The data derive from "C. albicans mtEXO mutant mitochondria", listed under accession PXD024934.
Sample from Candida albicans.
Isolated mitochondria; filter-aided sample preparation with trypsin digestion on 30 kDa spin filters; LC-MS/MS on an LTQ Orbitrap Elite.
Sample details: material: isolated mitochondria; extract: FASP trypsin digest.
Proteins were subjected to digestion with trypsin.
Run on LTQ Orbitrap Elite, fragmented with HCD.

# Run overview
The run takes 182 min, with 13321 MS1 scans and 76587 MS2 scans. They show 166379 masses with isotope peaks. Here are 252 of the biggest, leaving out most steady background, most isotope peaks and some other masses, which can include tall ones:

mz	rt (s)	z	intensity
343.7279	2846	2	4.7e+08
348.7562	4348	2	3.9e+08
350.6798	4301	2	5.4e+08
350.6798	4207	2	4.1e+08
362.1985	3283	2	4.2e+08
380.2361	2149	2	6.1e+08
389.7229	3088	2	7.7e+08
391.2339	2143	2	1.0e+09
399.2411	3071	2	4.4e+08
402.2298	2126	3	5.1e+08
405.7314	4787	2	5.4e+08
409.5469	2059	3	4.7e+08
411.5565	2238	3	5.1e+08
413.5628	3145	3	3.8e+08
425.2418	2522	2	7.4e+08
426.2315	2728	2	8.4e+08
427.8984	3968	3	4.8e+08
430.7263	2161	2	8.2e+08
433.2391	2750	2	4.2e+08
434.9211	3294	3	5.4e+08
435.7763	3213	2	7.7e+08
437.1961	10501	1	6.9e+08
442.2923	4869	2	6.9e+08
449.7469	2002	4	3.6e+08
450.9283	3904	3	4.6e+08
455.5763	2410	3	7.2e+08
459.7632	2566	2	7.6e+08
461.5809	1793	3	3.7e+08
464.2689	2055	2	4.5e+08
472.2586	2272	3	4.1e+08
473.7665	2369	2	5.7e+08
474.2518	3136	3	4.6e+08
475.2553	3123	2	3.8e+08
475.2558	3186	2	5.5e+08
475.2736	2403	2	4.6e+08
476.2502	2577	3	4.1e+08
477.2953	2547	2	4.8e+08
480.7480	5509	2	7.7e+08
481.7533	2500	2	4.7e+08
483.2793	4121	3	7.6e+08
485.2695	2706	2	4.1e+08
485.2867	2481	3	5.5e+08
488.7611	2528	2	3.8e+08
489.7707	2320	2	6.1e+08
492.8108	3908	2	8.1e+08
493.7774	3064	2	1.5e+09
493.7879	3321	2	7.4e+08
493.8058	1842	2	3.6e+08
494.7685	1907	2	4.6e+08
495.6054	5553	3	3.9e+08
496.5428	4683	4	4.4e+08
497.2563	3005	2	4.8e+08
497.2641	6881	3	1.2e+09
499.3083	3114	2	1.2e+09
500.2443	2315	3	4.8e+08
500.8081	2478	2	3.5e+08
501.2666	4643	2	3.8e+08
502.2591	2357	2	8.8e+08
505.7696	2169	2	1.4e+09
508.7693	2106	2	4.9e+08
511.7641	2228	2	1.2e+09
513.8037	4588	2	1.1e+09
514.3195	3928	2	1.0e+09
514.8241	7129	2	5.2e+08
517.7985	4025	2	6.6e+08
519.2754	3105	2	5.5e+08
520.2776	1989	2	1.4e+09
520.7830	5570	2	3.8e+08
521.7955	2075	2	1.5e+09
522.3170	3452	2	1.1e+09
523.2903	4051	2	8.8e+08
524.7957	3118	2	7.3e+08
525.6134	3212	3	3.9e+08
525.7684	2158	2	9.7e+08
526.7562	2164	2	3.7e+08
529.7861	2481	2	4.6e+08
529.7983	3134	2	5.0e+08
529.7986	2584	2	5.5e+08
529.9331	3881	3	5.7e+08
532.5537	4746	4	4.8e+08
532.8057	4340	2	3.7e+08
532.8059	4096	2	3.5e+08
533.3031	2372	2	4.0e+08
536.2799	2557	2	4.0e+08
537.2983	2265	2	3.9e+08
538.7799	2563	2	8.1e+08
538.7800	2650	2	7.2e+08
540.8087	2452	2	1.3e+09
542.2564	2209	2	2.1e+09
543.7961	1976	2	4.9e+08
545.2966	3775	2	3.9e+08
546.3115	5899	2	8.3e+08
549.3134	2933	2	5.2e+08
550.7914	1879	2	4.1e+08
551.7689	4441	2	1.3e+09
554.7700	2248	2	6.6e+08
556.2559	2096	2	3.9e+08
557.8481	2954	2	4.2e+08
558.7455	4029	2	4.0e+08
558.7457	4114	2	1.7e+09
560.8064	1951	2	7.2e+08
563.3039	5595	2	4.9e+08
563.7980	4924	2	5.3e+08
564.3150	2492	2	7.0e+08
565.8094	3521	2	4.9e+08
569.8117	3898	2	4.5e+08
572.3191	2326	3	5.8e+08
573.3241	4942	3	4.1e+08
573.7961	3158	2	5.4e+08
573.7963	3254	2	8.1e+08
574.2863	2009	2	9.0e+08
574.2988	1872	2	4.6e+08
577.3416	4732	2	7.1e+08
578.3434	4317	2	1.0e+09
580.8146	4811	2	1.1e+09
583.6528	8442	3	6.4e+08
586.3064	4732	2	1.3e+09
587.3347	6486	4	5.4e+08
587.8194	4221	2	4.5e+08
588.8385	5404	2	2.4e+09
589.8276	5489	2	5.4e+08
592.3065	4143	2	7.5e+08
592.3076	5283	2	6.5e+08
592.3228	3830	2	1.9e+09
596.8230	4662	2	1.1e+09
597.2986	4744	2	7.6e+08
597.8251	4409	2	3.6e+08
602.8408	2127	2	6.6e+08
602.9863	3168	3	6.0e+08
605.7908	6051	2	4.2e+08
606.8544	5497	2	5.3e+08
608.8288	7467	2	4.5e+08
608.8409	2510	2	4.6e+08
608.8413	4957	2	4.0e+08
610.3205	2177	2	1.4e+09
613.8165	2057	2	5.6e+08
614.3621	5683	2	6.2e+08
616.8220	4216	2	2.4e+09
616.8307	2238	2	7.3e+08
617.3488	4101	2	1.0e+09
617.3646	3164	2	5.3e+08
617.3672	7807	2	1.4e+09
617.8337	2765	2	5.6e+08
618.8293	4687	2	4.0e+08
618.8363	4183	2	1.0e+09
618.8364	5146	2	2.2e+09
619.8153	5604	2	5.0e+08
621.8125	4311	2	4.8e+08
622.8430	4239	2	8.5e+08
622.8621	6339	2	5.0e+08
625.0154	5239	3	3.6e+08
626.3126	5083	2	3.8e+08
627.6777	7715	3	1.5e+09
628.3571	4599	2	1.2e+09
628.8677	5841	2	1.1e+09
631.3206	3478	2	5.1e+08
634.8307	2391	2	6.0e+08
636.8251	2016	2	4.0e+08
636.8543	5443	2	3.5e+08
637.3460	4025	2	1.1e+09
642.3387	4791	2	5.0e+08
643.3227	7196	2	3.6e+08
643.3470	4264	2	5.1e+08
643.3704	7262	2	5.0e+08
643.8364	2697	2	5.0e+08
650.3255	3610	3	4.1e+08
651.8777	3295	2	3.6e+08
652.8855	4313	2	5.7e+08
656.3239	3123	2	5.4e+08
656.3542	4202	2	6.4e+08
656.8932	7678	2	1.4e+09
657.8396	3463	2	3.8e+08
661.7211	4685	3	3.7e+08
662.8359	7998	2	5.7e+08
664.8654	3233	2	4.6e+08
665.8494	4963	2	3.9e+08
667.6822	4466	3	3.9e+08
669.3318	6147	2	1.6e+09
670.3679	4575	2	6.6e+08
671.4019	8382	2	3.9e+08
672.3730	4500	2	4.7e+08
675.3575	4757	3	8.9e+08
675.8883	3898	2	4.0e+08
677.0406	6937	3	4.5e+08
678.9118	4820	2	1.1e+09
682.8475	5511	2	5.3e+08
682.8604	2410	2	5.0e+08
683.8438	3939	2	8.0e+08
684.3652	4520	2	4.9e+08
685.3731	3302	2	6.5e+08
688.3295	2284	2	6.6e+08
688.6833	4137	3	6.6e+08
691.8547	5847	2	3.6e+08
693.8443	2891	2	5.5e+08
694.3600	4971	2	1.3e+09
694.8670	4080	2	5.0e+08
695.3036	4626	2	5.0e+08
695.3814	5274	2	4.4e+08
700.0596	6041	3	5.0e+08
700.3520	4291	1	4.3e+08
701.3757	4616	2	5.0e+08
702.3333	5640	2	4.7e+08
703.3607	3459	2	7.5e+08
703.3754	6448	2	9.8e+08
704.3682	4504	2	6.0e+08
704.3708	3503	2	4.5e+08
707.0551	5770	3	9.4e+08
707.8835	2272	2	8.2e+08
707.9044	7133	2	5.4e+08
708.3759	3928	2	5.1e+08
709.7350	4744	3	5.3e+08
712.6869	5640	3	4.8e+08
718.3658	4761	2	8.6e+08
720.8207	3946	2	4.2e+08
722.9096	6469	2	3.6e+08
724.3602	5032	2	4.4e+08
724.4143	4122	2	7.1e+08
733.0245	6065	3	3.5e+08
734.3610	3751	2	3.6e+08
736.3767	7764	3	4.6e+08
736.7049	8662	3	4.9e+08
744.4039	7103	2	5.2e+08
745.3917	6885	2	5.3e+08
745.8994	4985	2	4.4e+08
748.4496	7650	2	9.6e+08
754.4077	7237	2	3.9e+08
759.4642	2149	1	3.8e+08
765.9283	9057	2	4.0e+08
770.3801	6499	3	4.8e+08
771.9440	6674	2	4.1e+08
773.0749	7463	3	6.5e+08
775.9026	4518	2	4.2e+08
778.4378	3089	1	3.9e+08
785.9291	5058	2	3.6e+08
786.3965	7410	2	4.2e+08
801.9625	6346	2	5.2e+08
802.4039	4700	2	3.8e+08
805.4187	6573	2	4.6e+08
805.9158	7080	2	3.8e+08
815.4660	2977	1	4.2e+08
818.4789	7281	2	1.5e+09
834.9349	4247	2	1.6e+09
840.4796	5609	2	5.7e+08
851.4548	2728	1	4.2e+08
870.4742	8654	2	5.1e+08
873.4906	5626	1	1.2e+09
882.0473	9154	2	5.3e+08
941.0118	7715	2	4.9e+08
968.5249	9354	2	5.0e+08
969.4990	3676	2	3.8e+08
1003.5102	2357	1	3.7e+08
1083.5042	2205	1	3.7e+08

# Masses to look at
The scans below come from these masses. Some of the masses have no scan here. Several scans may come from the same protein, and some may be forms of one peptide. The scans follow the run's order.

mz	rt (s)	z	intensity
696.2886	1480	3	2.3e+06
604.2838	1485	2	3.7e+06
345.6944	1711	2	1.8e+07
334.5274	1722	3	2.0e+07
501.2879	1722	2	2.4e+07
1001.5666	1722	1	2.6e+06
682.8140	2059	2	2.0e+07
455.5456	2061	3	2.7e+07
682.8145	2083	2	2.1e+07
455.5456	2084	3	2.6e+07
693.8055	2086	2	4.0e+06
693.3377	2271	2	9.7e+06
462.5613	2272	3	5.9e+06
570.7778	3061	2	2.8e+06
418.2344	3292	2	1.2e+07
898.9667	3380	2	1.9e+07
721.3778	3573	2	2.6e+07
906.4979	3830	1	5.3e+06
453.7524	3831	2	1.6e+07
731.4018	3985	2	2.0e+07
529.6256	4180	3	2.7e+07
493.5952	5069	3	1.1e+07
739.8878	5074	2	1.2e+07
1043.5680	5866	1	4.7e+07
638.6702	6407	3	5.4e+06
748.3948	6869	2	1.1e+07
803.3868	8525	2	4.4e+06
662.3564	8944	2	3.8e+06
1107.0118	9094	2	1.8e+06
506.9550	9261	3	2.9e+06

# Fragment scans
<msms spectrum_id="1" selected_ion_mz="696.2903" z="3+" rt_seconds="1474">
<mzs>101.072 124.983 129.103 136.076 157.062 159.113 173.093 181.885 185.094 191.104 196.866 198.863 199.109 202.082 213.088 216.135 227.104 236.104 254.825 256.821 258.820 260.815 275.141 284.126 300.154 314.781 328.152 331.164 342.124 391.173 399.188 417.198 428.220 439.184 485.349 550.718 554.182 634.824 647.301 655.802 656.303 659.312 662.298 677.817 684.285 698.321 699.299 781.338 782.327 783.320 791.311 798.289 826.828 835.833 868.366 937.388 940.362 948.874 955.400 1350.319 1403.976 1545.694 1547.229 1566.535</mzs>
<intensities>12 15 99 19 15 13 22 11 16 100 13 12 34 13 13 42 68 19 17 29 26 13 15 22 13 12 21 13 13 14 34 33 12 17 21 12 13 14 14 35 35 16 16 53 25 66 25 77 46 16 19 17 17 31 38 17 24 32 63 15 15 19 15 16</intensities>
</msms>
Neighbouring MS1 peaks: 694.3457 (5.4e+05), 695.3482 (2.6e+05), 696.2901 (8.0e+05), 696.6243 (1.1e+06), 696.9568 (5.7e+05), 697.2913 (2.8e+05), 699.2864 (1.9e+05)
Interpreted peaks: 191.104 y2, 342.124 y3, 439.184 y4, 684.285 y7, 781.338 y8, 868.366 y9, 955.400 y10, 216.135 b2, 331.164 b3, 948.874 b19 2+, 173.093 y2-H2O, 937.388 y10-H2O, 199.109 b2-NH3, 940.362 b19-NH3 2+, 101.072 imm(Q)
Peptide call: SKDQNSNDDGASSPSSAPETA + a sodium ion in place of a proton (+21.982 Da) (site open)
Match probability: 40%
Not ruled out: another sequence or form (60%)

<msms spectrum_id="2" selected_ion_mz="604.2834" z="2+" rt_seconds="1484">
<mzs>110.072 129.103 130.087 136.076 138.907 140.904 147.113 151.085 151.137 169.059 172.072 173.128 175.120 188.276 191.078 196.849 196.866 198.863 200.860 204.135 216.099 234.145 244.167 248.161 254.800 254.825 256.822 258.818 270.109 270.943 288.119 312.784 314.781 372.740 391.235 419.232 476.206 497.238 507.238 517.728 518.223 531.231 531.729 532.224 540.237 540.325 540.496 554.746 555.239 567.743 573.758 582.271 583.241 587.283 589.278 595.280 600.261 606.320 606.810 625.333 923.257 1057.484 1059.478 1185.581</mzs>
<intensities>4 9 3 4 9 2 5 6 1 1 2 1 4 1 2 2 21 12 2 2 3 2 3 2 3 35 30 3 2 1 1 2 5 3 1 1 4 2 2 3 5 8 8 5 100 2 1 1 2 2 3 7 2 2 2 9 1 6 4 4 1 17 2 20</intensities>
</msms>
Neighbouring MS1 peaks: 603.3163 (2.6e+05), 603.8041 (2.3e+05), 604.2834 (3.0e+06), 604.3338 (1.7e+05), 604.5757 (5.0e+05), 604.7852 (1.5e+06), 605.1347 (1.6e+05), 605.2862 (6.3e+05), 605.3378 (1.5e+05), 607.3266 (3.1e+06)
Interpreted peaks: no ion series assigned
Peptide call: unidentified

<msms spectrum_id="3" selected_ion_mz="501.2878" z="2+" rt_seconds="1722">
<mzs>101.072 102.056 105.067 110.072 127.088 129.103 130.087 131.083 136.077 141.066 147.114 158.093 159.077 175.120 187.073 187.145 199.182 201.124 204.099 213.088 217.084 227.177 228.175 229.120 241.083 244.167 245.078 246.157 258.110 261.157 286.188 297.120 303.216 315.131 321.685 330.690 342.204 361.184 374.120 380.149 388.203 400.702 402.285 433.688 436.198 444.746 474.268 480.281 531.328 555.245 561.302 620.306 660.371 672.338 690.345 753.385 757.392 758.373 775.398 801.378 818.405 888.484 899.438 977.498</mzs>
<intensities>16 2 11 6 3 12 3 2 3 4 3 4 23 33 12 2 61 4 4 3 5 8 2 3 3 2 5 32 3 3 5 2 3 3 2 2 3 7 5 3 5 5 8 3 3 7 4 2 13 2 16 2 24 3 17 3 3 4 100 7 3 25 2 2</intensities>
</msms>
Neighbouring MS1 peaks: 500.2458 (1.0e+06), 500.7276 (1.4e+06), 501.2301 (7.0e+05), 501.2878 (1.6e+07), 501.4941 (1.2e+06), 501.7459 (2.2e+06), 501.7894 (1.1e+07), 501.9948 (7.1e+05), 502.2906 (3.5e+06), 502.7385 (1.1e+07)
Interpreted peaks: 175.120 y1, 303.216 y2, 402.285 y3, 531.328 y4, 660.371 y5, 330.690 y5 2+, 775.398 y6, 388.203 y6 2+, 888.484 y7, 444.746 y7 2+, 227.177 b2, 342.204 b3, 158.093 y1-NH3, 286.188 y2-NH3, 321.685 y5-H2O 2+, 757.392 y6-H2O, 758.373 y6-NH3, 199.182 a2, 201.124 internal ID-CO, 217.084 internal DE-CO, 229.120 internal ID, 245.078 internal DE, 374.120 internal DEE, 102.056 imm(E)
Peptide call: IIDEEVKR
Match probability: 99%
Not ruled out: nothing close

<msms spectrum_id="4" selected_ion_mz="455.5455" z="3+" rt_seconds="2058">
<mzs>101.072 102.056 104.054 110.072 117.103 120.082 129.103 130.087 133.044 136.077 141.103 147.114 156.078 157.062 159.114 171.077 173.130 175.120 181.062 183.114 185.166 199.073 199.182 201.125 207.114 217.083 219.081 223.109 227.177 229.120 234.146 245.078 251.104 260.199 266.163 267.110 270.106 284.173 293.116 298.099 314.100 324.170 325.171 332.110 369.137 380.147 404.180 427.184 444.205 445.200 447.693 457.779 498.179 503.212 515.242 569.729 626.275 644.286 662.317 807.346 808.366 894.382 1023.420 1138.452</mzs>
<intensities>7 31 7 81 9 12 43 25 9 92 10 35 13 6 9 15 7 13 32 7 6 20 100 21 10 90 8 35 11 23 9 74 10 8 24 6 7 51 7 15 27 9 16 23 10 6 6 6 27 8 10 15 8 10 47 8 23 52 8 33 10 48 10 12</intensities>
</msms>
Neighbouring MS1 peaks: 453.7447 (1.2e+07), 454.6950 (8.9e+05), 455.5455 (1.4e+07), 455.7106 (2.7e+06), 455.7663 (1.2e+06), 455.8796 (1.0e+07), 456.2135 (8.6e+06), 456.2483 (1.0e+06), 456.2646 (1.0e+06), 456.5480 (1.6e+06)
Interpreted peaks: 147.114 y1, 284.173 y2, 444.205 y3, 515.242 y4, 644.286 y5, 807.346 y6, 404.180 y6 2+, 894.382 y7, 447.693 y7 2+, 1023.420 y8, 1138.452 y9, 569.729 y9 2+, 626.275 y10 2+, 227.177 b2, 129.103 y1-H2O, 130.087 y1-NH3, 266.163 y2-H2O, 503.212 y8-H2O 2+, 199.182 a2, 199.073 internal ES-H2O, 201.125 internal ID-CO, 217.083 internal ES, 223.109 internal SY-CO, 229.120 internal ID, 245.078 internal DE, 251.104 internal SY, 293.116 internal YE, 298.099 internal C[+57.0215]H, 314.100 internal DES-H2O, 332.110 internal DES, 369.137 internal AC[+57.0215]H, 380.147 internal ESY, 498.179 internal EAC[+57.0215]H, 102.056 imm(E), 110.072 imm(H), 133.044 imm(C(cam)), 136.077 imm(Y)
Peptide call: LIDESYEAC[+57.0215]HK
Match probability: 99%
Not ruled out: nothing close

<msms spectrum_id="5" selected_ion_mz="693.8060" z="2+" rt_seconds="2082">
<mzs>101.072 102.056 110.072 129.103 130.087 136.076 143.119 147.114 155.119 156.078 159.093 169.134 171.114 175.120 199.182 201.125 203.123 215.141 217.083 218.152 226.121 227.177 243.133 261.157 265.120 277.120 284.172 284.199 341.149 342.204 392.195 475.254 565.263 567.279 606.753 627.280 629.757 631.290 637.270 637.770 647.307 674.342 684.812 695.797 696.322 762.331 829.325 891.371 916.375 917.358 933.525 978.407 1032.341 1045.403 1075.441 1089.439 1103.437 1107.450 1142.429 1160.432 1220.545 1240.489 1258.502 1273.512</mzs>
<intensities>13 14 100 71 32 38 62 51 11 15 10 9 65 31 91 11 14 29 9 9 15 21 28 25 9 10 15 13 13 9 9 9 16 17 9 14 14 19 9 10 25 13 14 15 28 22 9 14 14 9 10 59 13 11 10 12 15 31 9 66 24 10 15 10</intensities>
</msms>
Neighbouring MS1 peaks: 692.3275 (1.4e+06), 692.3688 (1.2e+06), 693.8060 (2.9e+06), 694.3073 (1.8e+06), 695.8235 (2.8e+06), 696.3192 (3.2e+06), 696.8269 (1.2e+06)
Against scan 4, this peptide measures about 21.98 Da heavier. Recurring here: scan 4's b2, y1 and y2. Shifted by that mass, divided by the ion's charge: scan 4's y6 to 829.325, y7 to 916.375, y8 to 1045.403, y9 to 1160.432, y10 2+ to 637.270.
Interpreted peaks: 147.114 y1, 284.172 y2, 829.325 y6, 916.375 y7, 1045.403 y8, 1160.432 y9, 1273.512 y10, 637.270 y10 2+, 227.177 b2, 342.204 b3, 1103.437 b9, 1240.489 b10, 129.103 y1-H2O, 130.087 y1-NH3, 1142.429 y9-H2O, 199.182 a2, 1075.441 a9, 102.056 imm(E), 110.072 imm(H), 136.076 imm(Y), 637.770 y10 2+ 13C
Peptide call: LIDESYEAC[+57.0215]HK, carrying a sodium ion in place of a proton (+21.982 Da) at an undetermined site
Match probability: 90%
Not ruled out: nothing close

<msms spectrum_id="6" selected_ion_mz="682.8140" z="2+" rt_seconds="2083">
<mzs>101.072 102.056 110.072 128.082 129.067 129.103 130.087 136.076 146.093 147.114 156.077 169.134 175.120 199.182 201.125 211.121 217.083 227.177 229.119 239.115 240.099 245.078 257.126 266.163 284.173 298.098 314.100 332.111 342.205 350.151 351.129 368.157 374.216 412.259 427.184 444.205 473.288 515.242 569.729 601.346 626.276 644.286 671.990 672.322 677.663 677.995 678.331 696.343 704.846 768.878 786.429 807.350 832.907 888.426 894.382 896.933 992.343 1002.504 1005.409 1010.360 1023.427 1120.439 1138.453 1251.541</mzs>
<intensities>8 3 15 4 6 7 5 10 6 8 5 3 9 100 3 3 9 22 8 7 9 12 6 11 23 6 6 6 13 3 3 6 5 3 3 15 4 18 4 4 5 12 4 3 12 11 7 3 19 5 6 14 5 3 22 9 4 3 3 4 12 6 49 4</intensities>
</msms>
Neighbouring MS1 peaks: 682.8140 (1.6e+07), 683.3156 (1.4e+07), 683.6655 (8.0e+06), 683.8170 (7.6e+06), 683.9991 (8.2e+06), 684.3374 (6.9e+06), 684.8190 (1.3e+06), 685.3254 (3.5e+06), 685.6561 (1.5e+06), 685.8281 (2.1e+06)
Same neutral mass as scan 4, in a different charge state and at about the same time. Recurring here: that scan's y4, y5, y6, y7, y8, y9, y9 2+ and y10 2+.
Interpreted peaks: 147.114 y1, 284.173 y2, 444.205 y3, 515.242 y4, 644.286 y5, 807.350 y6, 894.382 y7, 1023.427 y8, 1138.453 y9, 569.729 y9 2+, 1251.541 y10, 626.276 y10 2+, 227.177 b2, 342.205 b3, 129.103 y1-H2O, 130.087 y1-NH3, 266.163 y2-H2O, 1005.409 y8-H2O, 1120.439 y9-H2O, 199.182 a2, 201.125 internal ID-CO, 217.083 internal ES, 229.119 internal ID, 245.078 internal DE, 298.098 internal C[+57.0215]H, 314.100 internal DES-H2O, 332.111 internal DES, 102.056 imm(E), 110.072 imm(H), 136.076 imm(Y)
Peptide call: LIDESYEAC[+57.0215]HK
Match probability: 99%
Not ruled out: nothing close

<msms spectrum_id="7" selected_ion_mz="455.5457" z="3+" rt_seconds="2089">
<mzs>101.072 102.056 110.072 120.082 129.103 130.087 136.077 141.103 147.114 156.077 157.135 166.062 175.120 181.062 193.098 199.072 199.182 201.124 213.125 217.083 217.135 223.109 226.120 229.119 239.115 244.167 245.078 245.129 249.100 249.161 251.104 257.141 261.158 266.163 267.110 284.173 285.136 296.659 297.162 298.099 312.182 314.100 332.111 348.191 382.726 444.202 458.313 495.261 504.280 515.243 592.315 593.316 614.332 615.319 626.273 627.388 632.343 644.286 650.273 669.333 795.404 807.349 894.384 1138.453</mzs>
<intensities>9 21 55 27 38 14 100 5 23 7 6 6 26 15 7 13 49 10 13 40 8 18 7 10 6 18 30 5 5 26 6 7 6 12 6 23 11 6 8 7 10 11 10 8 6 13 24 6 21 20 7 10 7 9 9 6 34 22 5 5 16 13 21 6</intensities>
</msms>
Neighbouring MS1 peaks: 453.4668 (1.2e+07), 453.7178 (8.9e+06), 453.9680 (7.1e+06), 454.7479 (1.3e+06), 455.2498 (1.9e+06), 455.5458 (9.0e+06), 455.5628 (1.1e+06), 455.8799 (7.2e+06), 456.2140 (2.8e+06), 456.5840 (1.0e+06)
The same precursor as scan 4. Recurring here: scan 4's y2, y3, y4, y5, y6, y7, y9 and y10 2+.
Interpreted peaks: 147.114 y1, 284.173 y2, 444.202 y3, 515.243 y4, 644.286 y5, 807.349 y6, 894.384 y7, 1138.453 y9, 626.273 y10 2+, 129.103 y1-H2O, 130.087 y1-NH3, 266.163 y2-H2O, 199.182 a2, 314.100 internal DES-H2O, 332.111 internal DES, 102.056 imm(E), 110.072 imm(H), 136.077 imm(Y)
Peptide call: LIDESYEAC[+57.0215]HK
Match probability: 99%
Not ruled out: nothing close

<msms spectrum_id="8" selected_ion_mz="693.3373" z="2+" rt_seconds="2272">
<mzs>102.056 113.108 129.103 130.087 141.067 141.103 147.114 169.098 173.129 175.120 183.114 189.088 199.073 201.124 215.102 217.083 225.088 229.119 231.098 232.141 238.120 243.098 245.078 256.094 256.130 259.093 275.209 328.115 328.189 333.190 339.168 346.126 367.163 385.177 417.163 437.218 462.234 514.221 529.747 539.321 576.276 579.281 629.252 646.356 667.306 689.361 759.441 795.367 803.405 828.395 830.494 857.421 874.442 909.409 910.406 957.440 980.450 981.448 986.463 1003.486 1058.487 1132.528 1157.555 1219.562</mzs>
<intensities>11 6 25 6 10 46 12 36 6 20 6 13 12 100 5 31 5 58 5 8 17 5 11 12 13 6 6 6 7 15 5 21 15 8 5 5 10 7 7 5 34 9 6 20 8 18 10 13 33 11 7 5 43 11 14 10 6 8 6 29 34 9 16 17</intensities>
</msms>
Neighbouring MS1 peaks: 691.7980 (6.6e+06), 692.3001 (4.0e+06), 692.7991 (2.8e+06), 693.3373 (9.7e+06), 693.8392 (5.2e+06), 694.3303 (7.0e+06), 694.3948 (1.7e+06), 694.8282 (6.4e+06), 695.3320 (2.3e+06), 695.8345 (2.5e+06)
Interpreted peaks: 147.114 y1, 275.209 y2, 539.321 y4, 828.395 y6, 957.440 y7, 1058.487 y8, 529.747 y8 2+, 1157.555 y9, 579.281 y9 2+, 229.119 b2, 328.189 b3, 129.103 y1-H2O, 130.087 y1-NH3, 201.124 a2, 102.056 imm(E)
Peptide call: DIVTEC[+57.0215]ETYKK
Match probability: 99%
Not ruled out: nothing close
Likely interfering peptide: GTDEANGATEFDR (2+, m/z 691.80): 175.120 y1, 437.218 y3, 667.306 y5, 795.367 y7, 909.409 y8, 980.450 y9

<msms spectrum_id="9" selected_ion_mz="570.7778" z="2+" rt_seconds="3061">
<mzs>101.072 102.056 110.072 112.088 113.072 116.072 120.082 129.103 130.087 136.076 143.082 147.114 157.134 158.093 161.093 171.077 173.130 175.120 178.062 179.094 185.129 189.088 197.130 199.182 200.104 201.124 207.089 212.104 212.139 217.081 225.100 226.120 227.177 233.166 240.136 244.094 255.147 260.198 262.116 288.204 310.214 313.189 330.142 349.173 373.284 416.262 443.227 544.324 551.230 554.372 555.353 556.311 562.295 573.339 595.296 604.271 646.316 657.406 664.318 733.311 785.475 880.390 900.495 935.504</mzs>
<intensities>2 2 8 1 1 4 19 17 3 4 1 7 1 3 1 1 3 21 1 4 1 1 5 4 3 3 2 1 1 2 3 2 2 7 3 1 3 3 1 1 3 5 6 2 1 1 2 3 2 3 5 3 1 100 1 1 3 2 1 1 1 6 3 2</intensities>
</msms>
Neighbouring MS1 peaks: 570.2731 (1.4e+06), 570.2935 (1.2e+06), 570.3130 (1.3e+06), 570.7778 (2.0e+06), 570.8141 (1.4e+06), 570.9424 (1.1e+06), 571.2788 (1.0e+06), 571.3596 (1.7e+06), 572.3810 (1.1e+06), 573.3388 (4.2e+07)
Interpreted peaks: 147.114 y1, 349.173 y3, 551.230 y5, 664.318 y6, 880.390 y8, 129.103 y1-H2O, 130.087 y1-NH3, 233.166 a2, 102.056 imm(E), 120.082 imm(F)
Peptide call: FISEISDSDK
Match probability: 99%
Not ruled out: nothing close

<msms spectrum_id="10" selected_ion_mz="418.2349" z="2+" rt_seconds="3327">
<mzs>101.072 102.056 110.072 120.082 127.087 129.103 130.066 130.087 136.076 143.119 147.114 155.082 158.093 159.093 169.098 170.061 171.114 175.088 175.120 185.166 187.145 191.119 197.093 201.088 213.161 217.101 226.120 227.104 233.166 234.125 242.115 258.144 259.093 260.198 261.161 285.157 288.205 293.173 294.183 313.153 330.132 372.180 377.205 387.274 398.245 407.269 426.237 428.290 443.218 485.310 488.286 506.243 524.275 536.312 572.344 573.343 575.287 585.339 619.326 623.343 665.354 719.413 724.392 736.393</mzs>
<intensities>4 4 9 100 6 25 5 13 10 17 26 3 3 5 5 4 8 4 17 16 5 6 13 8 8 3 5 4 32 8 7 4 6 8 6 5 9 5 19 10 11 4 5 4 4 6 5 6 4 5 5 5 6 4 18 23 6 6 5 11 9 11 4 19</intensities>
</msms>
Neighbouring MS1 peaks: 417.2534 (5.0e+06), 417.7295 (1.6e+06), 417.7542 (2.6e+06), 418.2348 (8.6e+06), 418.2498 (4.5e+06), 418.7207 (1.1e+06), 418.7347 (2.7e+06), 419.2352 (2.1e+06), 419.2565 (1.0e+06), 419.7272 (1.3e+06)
Interpreted peaks: 147.114 y1, 294.183 y2, 407.269 y3, 536.312 y4, 665.354 y5, 736.393 y6, 171.114 b2, 129.103 y1-H2O, 130.087 y1-NH3, 524.275 b5-H2O, 143.119 a2, 330.132 internal AEE, 372.180 internal EEL, 443.218 internal AEEL, 102.056 imm(E), 120.082 imm(F)
Peptide call: VAEELFK
Match probability: 99%
Not ruled out: nothing close

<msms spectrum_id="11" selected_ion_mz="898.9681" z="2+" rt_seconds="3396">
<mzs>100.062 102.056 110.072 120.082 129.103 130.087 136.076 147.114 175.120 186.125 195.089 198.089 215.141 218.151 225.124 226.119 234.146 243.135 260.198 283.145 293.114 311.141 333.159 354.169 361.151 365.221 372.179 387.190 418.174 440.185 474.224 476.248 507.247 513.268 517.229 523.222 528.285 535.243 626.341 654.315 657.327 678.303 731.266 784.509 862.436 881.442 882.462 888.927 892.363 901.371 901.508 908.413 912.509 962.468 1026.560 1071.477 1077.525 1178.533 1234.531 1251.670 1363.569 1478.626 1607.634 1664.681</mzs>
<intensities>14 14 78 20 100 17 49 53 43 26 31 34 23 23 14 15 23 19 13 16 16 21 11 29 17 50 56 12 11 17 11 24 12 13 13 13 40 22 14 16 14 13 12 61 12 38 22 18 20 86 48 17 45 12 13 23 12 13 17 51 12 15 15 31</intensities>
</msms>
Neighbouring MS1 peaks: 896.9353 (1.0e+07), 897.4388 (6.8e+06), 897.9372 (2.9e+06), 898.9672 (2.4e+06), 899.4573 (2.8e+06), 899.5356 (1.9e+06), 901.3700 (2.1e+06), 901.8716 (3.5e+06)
Interpreted peaks: no ion series assigned
Peptide call: no reliable match

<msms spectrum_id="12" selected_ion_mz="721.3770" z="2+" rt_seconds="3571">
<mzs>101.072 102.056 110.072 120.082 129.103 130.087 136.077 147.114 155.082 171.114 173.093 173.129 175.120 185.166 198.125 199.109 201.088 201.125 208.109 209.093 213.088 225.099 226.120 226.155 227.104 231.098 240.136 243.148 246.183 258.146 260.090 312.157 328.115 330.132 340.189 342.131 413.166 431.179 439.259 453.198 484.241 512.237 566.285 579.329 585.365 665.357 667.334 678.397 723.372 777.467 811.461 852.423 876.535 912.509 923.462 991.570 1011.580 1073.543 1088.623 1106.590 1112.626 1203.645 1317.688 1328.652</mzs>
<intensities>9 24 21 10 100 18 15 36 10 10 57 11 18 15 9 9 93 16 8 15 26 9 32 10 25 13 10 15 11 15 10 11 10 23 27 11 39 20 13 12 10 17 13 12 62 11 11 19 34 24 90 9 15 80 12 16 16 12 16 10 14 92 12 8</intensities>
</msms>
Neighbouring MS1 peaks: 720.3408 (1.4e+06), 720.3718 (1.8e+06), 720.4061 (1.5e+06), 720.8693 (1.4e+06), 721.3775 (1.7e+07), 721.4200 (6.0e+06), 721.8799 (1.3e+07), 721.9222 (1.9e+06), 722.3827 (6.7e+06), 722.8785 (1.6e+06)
Interpreted peaks: 147.114 y1, 246.183 y2, 585.365 y5, 811.461 y7, 912.509 y8, 1011.580 y9, 1112.626 y10, 201.088 b2, 330.132 b3, 431.179 b4, 129.103 y1-H2O, 130.087 y1-NH3, 413.166 b4-H2O, 512.237 b5-H2O, 173.093 a2, 340.189 internal PEI, 439.259 internal PEIV, 453.198 internal PEPE, 566.285 internal PEPEI, 665.357 internal PEPEIV, 102.056 imm(E)
Peptide call: AEETVTPEPEIVK
Match probability: 99%
Not ruled out: nothing close

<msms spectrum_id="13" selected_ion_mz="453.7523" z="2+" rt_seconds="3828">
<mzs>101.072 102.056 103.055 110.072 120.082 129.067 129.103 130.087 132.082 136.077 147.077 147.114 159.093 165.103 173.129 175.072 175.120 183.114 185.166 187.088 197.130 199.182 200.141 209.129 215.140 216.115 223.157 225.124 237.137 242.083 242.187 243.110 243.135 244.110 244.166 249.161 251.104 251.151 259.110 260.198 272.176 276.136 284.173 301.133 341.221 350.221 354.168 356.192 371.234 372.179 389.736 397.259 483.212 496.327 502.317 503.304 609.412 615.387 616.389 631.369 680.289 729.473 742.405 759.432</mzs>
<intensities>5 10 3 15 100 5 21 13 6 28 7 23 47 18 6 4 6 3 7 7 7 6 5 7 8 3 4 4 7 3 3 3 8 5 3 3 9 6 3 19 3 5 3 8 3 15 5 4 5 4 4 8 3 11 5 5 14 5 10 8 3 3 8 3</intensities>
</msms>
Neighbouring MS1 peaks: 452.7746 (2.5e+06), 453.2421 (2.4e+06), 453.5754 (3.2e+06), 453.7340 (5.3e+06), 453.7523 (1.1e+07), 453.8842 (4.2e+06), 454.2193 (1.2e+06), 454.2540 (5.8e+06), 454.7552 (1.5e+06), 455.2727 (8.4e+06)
Interpreted peaks: 147.114 y1, 260.198 y2, 631.369 y5, 759.432 y6, 276.136 b2, 129.103 y1-H2O, 130.087 y1-NH3, 242.187 y2-H2O, 371.234 y3-H2O, 742.405 y6-NH3, 259.110 b2-NH3, 354.168 internal ELE-H2O, 372.179 internal ELE, 101.072 imm(Q), 102.056 imm(E), 120.082 imm(F)
Peptide call: FQELELK
Match probability: 99%
Not ruled out: nothing close

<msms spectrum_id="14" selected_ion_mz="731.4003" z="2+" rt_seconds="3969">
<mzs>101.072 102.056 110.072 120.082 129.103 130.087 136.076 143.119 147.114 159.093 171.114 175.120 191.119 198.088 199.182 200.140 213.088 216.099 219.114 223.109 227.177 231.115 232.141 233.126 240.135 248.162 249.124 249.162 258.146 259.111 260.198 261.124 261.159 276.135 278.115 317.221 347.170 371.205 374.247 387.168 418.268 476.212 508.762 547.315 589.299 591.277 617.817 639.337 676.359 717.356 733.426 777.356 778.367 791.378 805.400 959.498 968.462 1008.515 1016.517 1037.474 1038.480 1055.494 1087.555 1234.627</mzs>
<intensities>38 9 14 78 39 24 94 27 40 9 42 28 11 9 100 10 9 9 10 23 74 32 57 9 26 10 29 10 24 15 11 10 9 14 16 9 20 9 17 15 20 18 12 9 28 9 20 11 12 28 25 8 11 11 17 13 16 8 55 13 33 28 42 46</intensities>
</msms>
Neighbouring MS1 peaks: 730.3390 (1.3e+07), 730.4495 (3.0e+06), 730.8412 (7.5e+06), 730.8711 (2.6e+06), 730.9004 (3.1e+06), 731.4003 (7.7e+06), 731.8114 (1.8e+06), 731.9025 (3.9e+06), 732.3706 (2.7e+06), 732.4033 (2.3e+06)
Interpreted peaks: no ion series assigned
Peptide call: unidentified
Some peaks fit a peptide that may have been co-isolated: EFQSYEEETGLK (2+, m/z 730.34): 147.114 y1, 260.198 y2, 317.221 y3, 418.268 y4, 805.400 y7, 968.462 y8, 1055.494 y9

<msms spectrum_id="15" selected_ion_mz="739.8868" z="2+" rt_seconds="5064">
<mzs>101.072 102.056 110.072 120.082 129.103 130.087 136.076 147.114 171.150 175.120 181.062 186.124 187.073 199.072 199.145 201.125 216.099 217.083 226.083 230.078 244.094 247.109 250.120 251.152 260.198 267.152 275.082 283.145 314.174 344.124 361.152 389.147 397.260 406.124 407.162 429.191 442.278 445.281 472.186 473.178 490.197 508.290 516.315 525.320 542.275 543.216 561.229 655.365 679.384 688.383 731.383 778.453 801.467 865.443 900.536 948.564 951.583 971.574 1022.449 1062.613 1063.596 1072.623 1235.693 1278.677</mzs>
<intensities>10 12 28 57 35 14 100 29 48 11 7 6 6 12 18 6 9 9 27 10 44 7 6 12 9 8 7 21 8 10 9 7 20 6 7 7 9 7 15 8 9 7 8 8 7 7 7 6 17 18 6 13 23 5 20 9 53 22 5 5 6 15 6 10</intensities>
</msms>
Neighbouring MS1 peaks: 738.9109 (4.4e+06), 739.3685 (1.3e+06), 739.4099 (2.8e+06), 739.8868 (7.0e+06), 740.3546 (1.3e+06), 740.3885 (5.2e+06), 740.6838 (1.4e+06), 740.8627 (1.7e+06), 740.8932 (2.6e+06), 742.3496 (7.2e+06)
Interpreted peaks: 147.114 y1, 260.198 y2, 397.260 y3, 525.320 y4, 688.383 y5, 801.467 y6, 900.536 y7, 971.574 y8, 1072.623 y9, 1235.693 y10, 244.094 b2, 407.162 b3, 129.103 y1-H2O, 130.087 y1-NH3, 508.290 y4-NH3, 226.083 b2-H2O, 389.147 b3-H2O, 490.197 b4-H2O, 561.229 b5-H2O, 102.056 a1, 216.099 a2, 731.383 prec-NH3 2+, 251.152 internal HL, 429.191 internal YQH, 542.275 internal LYQH, 101.072 imm(Q), 110.072 imm(H), 136.076 imm(Y)
Peptide call: ENYTAVLYQHLK
Match probability: 99%
Not ruled out: nothing close
Likely interfering peptide: VVDTNGLVYANALK (2+, m/z 738.91): 199.145 b2, 314.174 b3, 445.281 y4, 516.315 y5, 679.384 y6, 778.453 y7, 948.564 y9, 1278.677 y12

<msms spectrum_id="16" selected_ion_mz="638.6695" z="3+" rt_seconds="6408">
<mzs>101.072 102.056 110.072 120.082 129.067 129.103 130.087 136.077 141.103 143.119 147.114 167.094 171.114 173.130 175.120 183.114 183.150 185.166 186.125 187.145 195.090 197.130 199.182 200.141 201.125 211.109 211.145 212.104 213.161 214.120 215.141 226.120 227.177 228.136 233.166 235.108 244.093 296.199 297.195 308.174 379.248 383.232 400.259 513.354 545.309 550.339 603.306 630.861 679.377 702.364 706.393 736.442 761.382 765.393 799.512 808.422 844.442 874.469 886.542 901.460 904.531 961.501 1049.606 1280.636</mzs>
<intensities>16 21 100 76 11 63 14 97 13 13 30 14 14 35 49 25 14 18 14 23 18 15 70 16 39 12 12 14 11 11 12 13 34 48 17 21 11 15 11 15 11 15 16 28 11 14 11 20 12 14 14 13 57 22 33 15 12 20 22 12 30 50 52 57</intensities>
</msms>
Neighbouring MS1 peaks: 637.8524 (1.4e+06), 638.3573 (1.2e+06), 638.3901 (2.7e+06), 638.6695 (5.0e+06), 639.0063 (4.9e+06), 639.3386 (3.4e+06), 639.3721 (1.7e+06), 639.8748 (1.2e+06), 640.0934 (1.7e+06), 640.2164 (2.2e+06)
Interpreted peaks: 175.120 y1, 550.339 y4, 679.377 y5, 808.422 y6, 1280.636 y10, 228.136 b2, 211.109 b2-NH3, 200.141 a2, 308.174 internal LGH, 102.056 imm(E), 110.072 imm(H), 120.082 imm(F), 136.077 imm(Y)
Peptide call: INVLGHPNNFEEYVLR
Match probability: 90%
Not ruled out: nothing close

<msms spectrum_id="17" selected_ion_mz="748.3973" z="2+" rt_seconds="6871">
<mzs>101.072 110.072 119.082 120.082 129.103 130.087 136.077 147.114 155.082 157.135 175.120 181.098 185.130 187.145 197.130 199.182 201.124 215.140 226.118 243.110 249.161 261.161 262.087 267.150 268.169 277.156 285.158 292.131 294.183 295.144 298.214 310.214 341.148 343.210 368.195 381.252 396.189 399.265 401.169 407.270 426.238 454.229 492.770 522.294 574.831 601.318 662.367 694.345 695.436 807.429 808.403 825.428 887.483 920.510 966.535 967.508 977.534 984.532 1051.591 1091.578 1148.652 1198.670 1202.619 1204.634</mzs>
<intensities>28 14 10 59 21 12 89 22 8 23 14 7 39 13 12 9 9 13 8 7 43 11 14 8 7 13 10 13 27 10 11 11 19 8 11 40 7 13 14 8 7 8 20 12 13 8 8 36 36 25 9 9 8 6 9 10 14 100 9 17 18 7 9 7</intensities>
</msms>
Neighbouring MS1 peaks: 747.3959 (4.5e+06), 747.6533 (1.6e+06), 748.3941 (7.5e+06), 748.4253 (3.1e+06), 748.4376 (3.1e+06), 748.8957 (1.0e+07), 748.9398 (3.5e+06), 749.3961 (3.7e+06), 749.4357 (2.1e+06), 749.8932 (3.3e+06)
Interpreted peaks: 147.114 y1, 294.183 y2, 407.270 y3, 522.294 y4, 694.345 y6, 807.429 y7, 920.510 y8, 977.534 y9, 1091.578 y10, 277.156 b2, 1202.619 b11, 129.103 y1-H2O, 130.087 y1-NH3, 601.318 y11-H2O 2+, 249.161 a2, 285.158 internal NGL, 401.169 internal IGDD, 101.072 imm(Q), 120.082 imm(F), 136.077 imm(Y)
Peptide call: LYQNGLIGDDIFK
Match probability: 99%
Not ruled out: nothing close
Likely interfering peptide: AILTIPPNLAYGPR (2+, m/z 748.44): 175.120 y1, 185.130 b2, 298.214 b3, 399.265 b4, 887.483 y8, 984.532 y9, 1198.670 y11

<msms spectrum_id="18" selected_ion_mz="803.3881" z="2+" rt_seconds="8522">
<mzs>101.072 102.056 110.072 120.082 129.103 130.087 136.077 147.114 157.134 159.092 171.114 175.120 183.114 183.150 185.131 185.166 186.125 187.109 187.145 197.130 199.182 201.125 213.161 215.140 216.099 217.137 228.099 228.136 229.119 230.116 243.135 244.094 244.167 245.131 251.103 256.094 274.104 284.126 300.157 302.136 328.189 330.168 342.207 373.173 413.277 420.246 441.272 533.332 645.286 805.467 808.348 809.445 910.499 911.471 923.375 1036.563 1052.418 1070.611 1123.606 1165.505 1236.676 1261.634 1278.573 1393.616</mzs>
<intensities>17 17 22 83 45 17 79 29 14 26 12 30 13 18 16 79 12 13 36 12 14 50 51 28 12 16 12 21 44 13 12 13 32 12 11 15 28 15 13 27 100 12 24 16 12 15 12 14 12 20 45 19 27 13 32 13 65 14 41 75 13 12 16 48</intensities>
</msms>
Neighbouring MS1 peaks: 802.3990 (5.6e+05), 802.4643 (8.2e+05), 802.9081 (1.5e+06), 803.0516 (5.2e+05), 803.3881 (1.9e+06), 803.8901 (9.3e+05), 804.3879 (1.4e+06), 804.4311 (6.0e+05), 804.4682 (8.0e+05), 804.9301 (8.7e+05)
Interpreted peaks: 175.120 y1, 645.286 y4, 808.348 y5, 923.375 y6, 1052.418 y7, 1165.505 y8, 1393.616 y10, 213.161 b2, 328.189 b3, 441.272 b4, 185.166 a2, 413.277 a4, 201.125 internal LD-CO, 215.140 internal LE-CO, 229.119 internal LD, 243.135 internal LE, 342.207 internal LDI, 102.056 imm(E), 120.082 imm(F), 136.077 imm(Y)
Peptide call: VLDILEDYC[+57.0215]YFR
Match probability: 99%
Not ruled out: nothing close

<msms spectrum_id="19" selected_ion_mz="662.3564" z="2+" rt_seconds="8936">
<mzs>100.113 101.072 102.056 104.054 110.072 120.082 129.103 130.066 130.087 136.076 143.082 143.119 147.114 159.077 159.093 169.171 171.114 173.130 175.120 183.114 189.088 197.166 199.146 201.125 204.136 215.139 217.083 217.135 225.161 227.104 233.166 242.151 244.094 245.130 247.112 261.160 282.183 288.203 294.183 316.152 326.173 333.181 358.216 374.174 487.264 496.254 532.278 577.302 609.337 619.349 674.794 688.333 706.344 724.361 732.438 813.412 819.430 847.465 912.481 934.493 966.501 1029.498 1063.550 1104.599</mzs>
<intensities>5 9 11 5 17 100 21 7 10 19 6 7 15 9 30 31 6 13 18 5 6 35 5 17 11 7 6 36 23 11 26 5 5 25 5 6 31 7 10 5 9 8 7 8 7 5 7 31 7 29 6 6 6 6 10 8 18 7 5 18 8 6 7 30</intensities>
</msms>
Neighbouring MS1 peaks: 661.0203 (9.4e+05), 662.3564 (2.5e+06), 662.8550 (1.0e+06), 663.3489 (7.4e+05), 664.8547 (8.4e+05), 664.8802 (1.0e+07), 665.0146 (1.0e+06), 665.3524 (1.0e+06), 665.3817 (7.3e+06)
Interpreted peaks: 147.114 y1, 204.136 y2, 333.181 y3, 577.302 y5, 706.344 y6, 819.430 y7, 966.501 y8, 1063.550 y9, 532.278 y9 2+, 261.160 b2, 358.216 b3, 129.103 y1-H2O, 130.087 y1-NH3, 316.152 y3-NH3, 688.333 y6-H2O, 233.166 a2, 374.174 internal EPF, 102.056 imm(E), 120.082 imm(F)
Peptide call: FLPFLEPFEGK
Match probability: 99%
Not ruled out: nothing close

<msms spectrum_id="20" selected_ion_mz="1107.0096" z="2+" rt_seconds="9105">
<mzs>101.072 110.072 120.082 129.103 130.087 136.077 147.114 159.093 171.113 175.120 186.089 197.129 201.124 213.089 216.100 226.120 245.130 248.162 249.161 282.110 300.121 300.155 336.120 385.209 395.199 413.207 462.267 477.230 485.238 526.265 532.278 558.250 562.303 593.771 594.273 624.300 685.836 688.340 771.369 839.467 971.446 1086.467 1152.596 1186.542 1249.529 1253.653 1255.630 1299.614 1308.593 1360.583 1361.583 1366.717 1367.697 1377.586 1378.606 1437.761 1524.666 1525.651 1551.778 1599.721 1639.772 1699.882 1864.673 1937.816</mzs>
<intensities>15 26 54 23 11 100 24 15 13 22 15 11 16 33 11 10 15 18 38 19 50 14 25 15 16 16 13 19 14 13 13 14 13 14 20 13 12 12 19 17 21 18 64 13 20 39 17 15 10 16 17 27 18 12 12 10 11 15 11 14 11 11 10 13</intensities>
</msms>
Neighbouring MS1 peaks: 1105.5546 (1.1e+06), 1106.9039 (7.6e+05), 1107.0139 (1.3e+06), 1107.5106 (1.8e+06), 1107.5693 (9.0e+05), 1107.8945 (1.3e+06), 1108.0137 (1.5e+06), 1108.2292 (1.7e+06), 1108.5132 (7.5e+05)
Interpreted peaks: 147.114 y1, 248.162 y2, 477.230 y4, 624.300 y5, 771.369 y6, 971.446 y8, 1086.467 y9, 1249.529 y10, 1377.586 y11, 1524.666 y12, 129.103 y1-H2O, 130.087 y1-NH3, 1360.583 y11-NH3, 558.250 b5-H2O, 249.161 a2, 282.110 internal PDS-H2O, 300.121 internal PDS, 101.072 imm(Q), 120.082 imm(F), 136.077 imm(Y), 1361.583 y11-NH3 13C
Peptide call: YIPDSLFQYDAEFFNDTK
Match probability: 99%
Not ruled out: nothing close

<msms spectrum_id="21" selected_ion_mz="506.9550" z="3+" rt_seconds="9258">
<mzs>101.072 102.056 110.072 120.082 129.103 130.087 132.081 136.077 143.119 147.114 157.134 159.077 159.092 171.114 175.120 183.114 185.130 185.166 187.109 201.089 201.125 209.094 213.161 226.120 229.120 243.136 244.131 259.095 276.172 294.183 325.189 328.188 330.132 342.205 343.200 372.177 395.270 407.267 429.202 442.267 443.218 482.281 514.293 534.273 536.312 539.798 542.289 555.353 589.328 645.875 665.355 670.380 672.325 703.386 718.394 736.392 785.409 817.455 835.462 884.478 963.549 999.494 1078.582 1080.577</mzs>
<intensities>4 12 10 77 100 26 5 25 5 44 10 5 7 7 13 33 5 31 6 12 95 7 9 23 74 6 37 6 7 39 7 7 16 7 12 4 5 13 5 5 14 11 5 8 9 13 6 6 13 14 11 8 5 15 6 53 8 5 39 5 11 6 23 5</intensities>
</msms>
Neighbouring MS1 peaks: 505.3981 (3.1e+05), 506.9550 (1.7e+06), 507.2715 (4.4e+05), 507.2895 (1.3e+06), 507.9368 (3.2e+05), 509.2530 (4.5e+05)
Relative to scan 10, this peptide measures about 683.39 Da heavier. Recurring here: that scan's y1, y2, y3, y4, y5 and y6.
Interpreted peaks: 147.114 y1, 294.183 y2, 407.267 y3, 536.312 y4, 665.355 y5, 736.392 y6, 835.462 y7, 963.549 y8, 482.281 y8 2+, 1078.582 y9, 539.798 y9 2+, 589.328 y10 2+, 645.875 y11 2+, 703.386 y12 2+, 229.120 b2, 342.205 b3, 129.103 y1-H2O, 130.087 y1-NH3, 276.172 y2-H2O, 817.455 y7-H2O, 201.125 a2, 143.119 internal VA-CO, 171.114 internal VA, 185.166 internal LV-CO, 201.089 internal AE, 213.161 internal LV, 243.136 internal EL, 244.131 internal DK, 259.095 internal EE, 328.188 internal DLV, 330.132 internal AEE, 343.200 internal VDK, 372.177 internal EEL, 429.202 internal VAEE, 442.267 internal VDKV, 443.218 internal DLVD, 102.056 imm(E), 120.082 imm(F)
Peptide call: LDLVDKVAEELFK
Match probability: 99%
Not ruled out: nothing close

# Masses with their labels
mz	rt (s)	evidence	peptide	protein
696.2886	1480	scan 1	SKDQNSNDDGASSPSSAPETA with a sodium ion in place of a proton (+21.982 Da) (unlocalised) (only a guess)	AFG3, if the peptide is right
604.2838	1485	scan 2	not assigned	-
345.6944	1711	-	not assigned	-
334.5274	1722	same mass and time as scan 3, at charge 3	IIDEEVKR	AFG3
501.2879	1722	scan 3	IIDEEVKR	AFG3
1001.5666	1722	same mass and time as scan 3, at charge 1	IIDEEVKR	AFG3
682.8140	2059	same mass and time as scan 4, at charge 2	LIDESYEAC[+57.0215]HK	AFG3
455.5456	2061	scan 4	LIDESYEAC[+57.0215]HK	AFG3
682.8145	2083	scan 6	LIDESYEAC[+57.0215]HK	AFG3
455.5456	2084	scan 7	LIDESYEAC[+57.0215]HK	AFG3
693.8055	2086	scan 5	LIDESYEAC[+57.0215]HK and a sodium ion in place of a proton (+21.982 Da), position not fixed by the fragments	AFG3
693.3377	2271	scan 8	DIVTEC[+57.0215]ETYKK	Sec63 complex subunit (Q5A647)
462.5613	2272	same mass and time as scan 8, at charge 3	DIVTEC[+57.0215]ETYKK	Sec63 complex subunit (Q5A647)
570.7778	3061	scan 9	FISEISDSDK	Triacylglycerol lipase (A0A1D8PDD7)
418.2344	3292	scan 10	VAEELFK	AFG3
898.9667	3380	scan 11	not assigned	-
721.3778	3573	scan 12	AEETVTPEPEIVK	Sec63 complex subunit (Q5A647)
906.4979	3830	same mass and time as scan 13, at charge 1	FQELELK	Sec63 complex subunit (Q5A647)
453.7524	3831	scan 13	FQELELK	Sec63 complex subunit (Q5A647)
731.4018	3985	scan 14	not assigned	-
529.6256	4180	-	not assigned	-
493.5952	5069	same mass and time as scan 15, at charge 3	ENYTAVLYQHLK	Sec63 complex subunit (Q5A647)
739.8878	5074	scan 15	ENYTAVLYQHLK	Sec63 complex subunit (Q5A647)
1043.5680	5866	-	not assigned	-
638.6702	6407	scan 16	INVLGHPNNFEEYVLR	Triacylglycerol lipase (A0A1D8PDD7)
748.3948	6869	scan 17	LYQNGLIGDDIFK	Sec63 complex subunit (Q5A647)
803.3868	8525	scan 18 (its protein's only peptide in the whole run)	VLDILEDYC[+57.0215]YFR	ISW2 (rests on one peptide)
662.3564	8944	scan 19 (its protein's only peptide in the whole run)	FLPFLEPFEGK	RNA polymerase II subunit B1 CTD phosphatase RPAP2 homolog (A0A1D8PPG0) (rests on one peptide)
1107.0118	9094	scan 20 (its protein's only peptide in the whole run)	YIPDSLFQYDAEFFNDTK	Ubiquitin-protein ligase (A0A1D8PTS8) (rests on one peptide)
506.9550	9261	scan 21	LDLVDKVAEELFK	AFG3

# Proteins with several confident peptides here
- Scans 3, 4, 5, 6, 7, 10 and 21: 4 peptides of AAA family ATPase (AFG3, Q5AJC2). These scans cover residues 698-716 and 722-734 of its 795 residues. Scan 1 may belong here too.
- Scans 8, 12, 13, 15 and 17: 5 peptides of Sec63 complex subunit (CAALFM_C404440WA, Q5A647). These scans cover residues 2-14, 55-66, 113-125 and 133-150 of its 268 residues.
- Scans 9 and 16: 2 peptides of Triacylglycerol lipase (CAALFM_C104640WA, A0A1D8PDD7). These scans cover residues 57-72 and 191-200 of its 653 residues.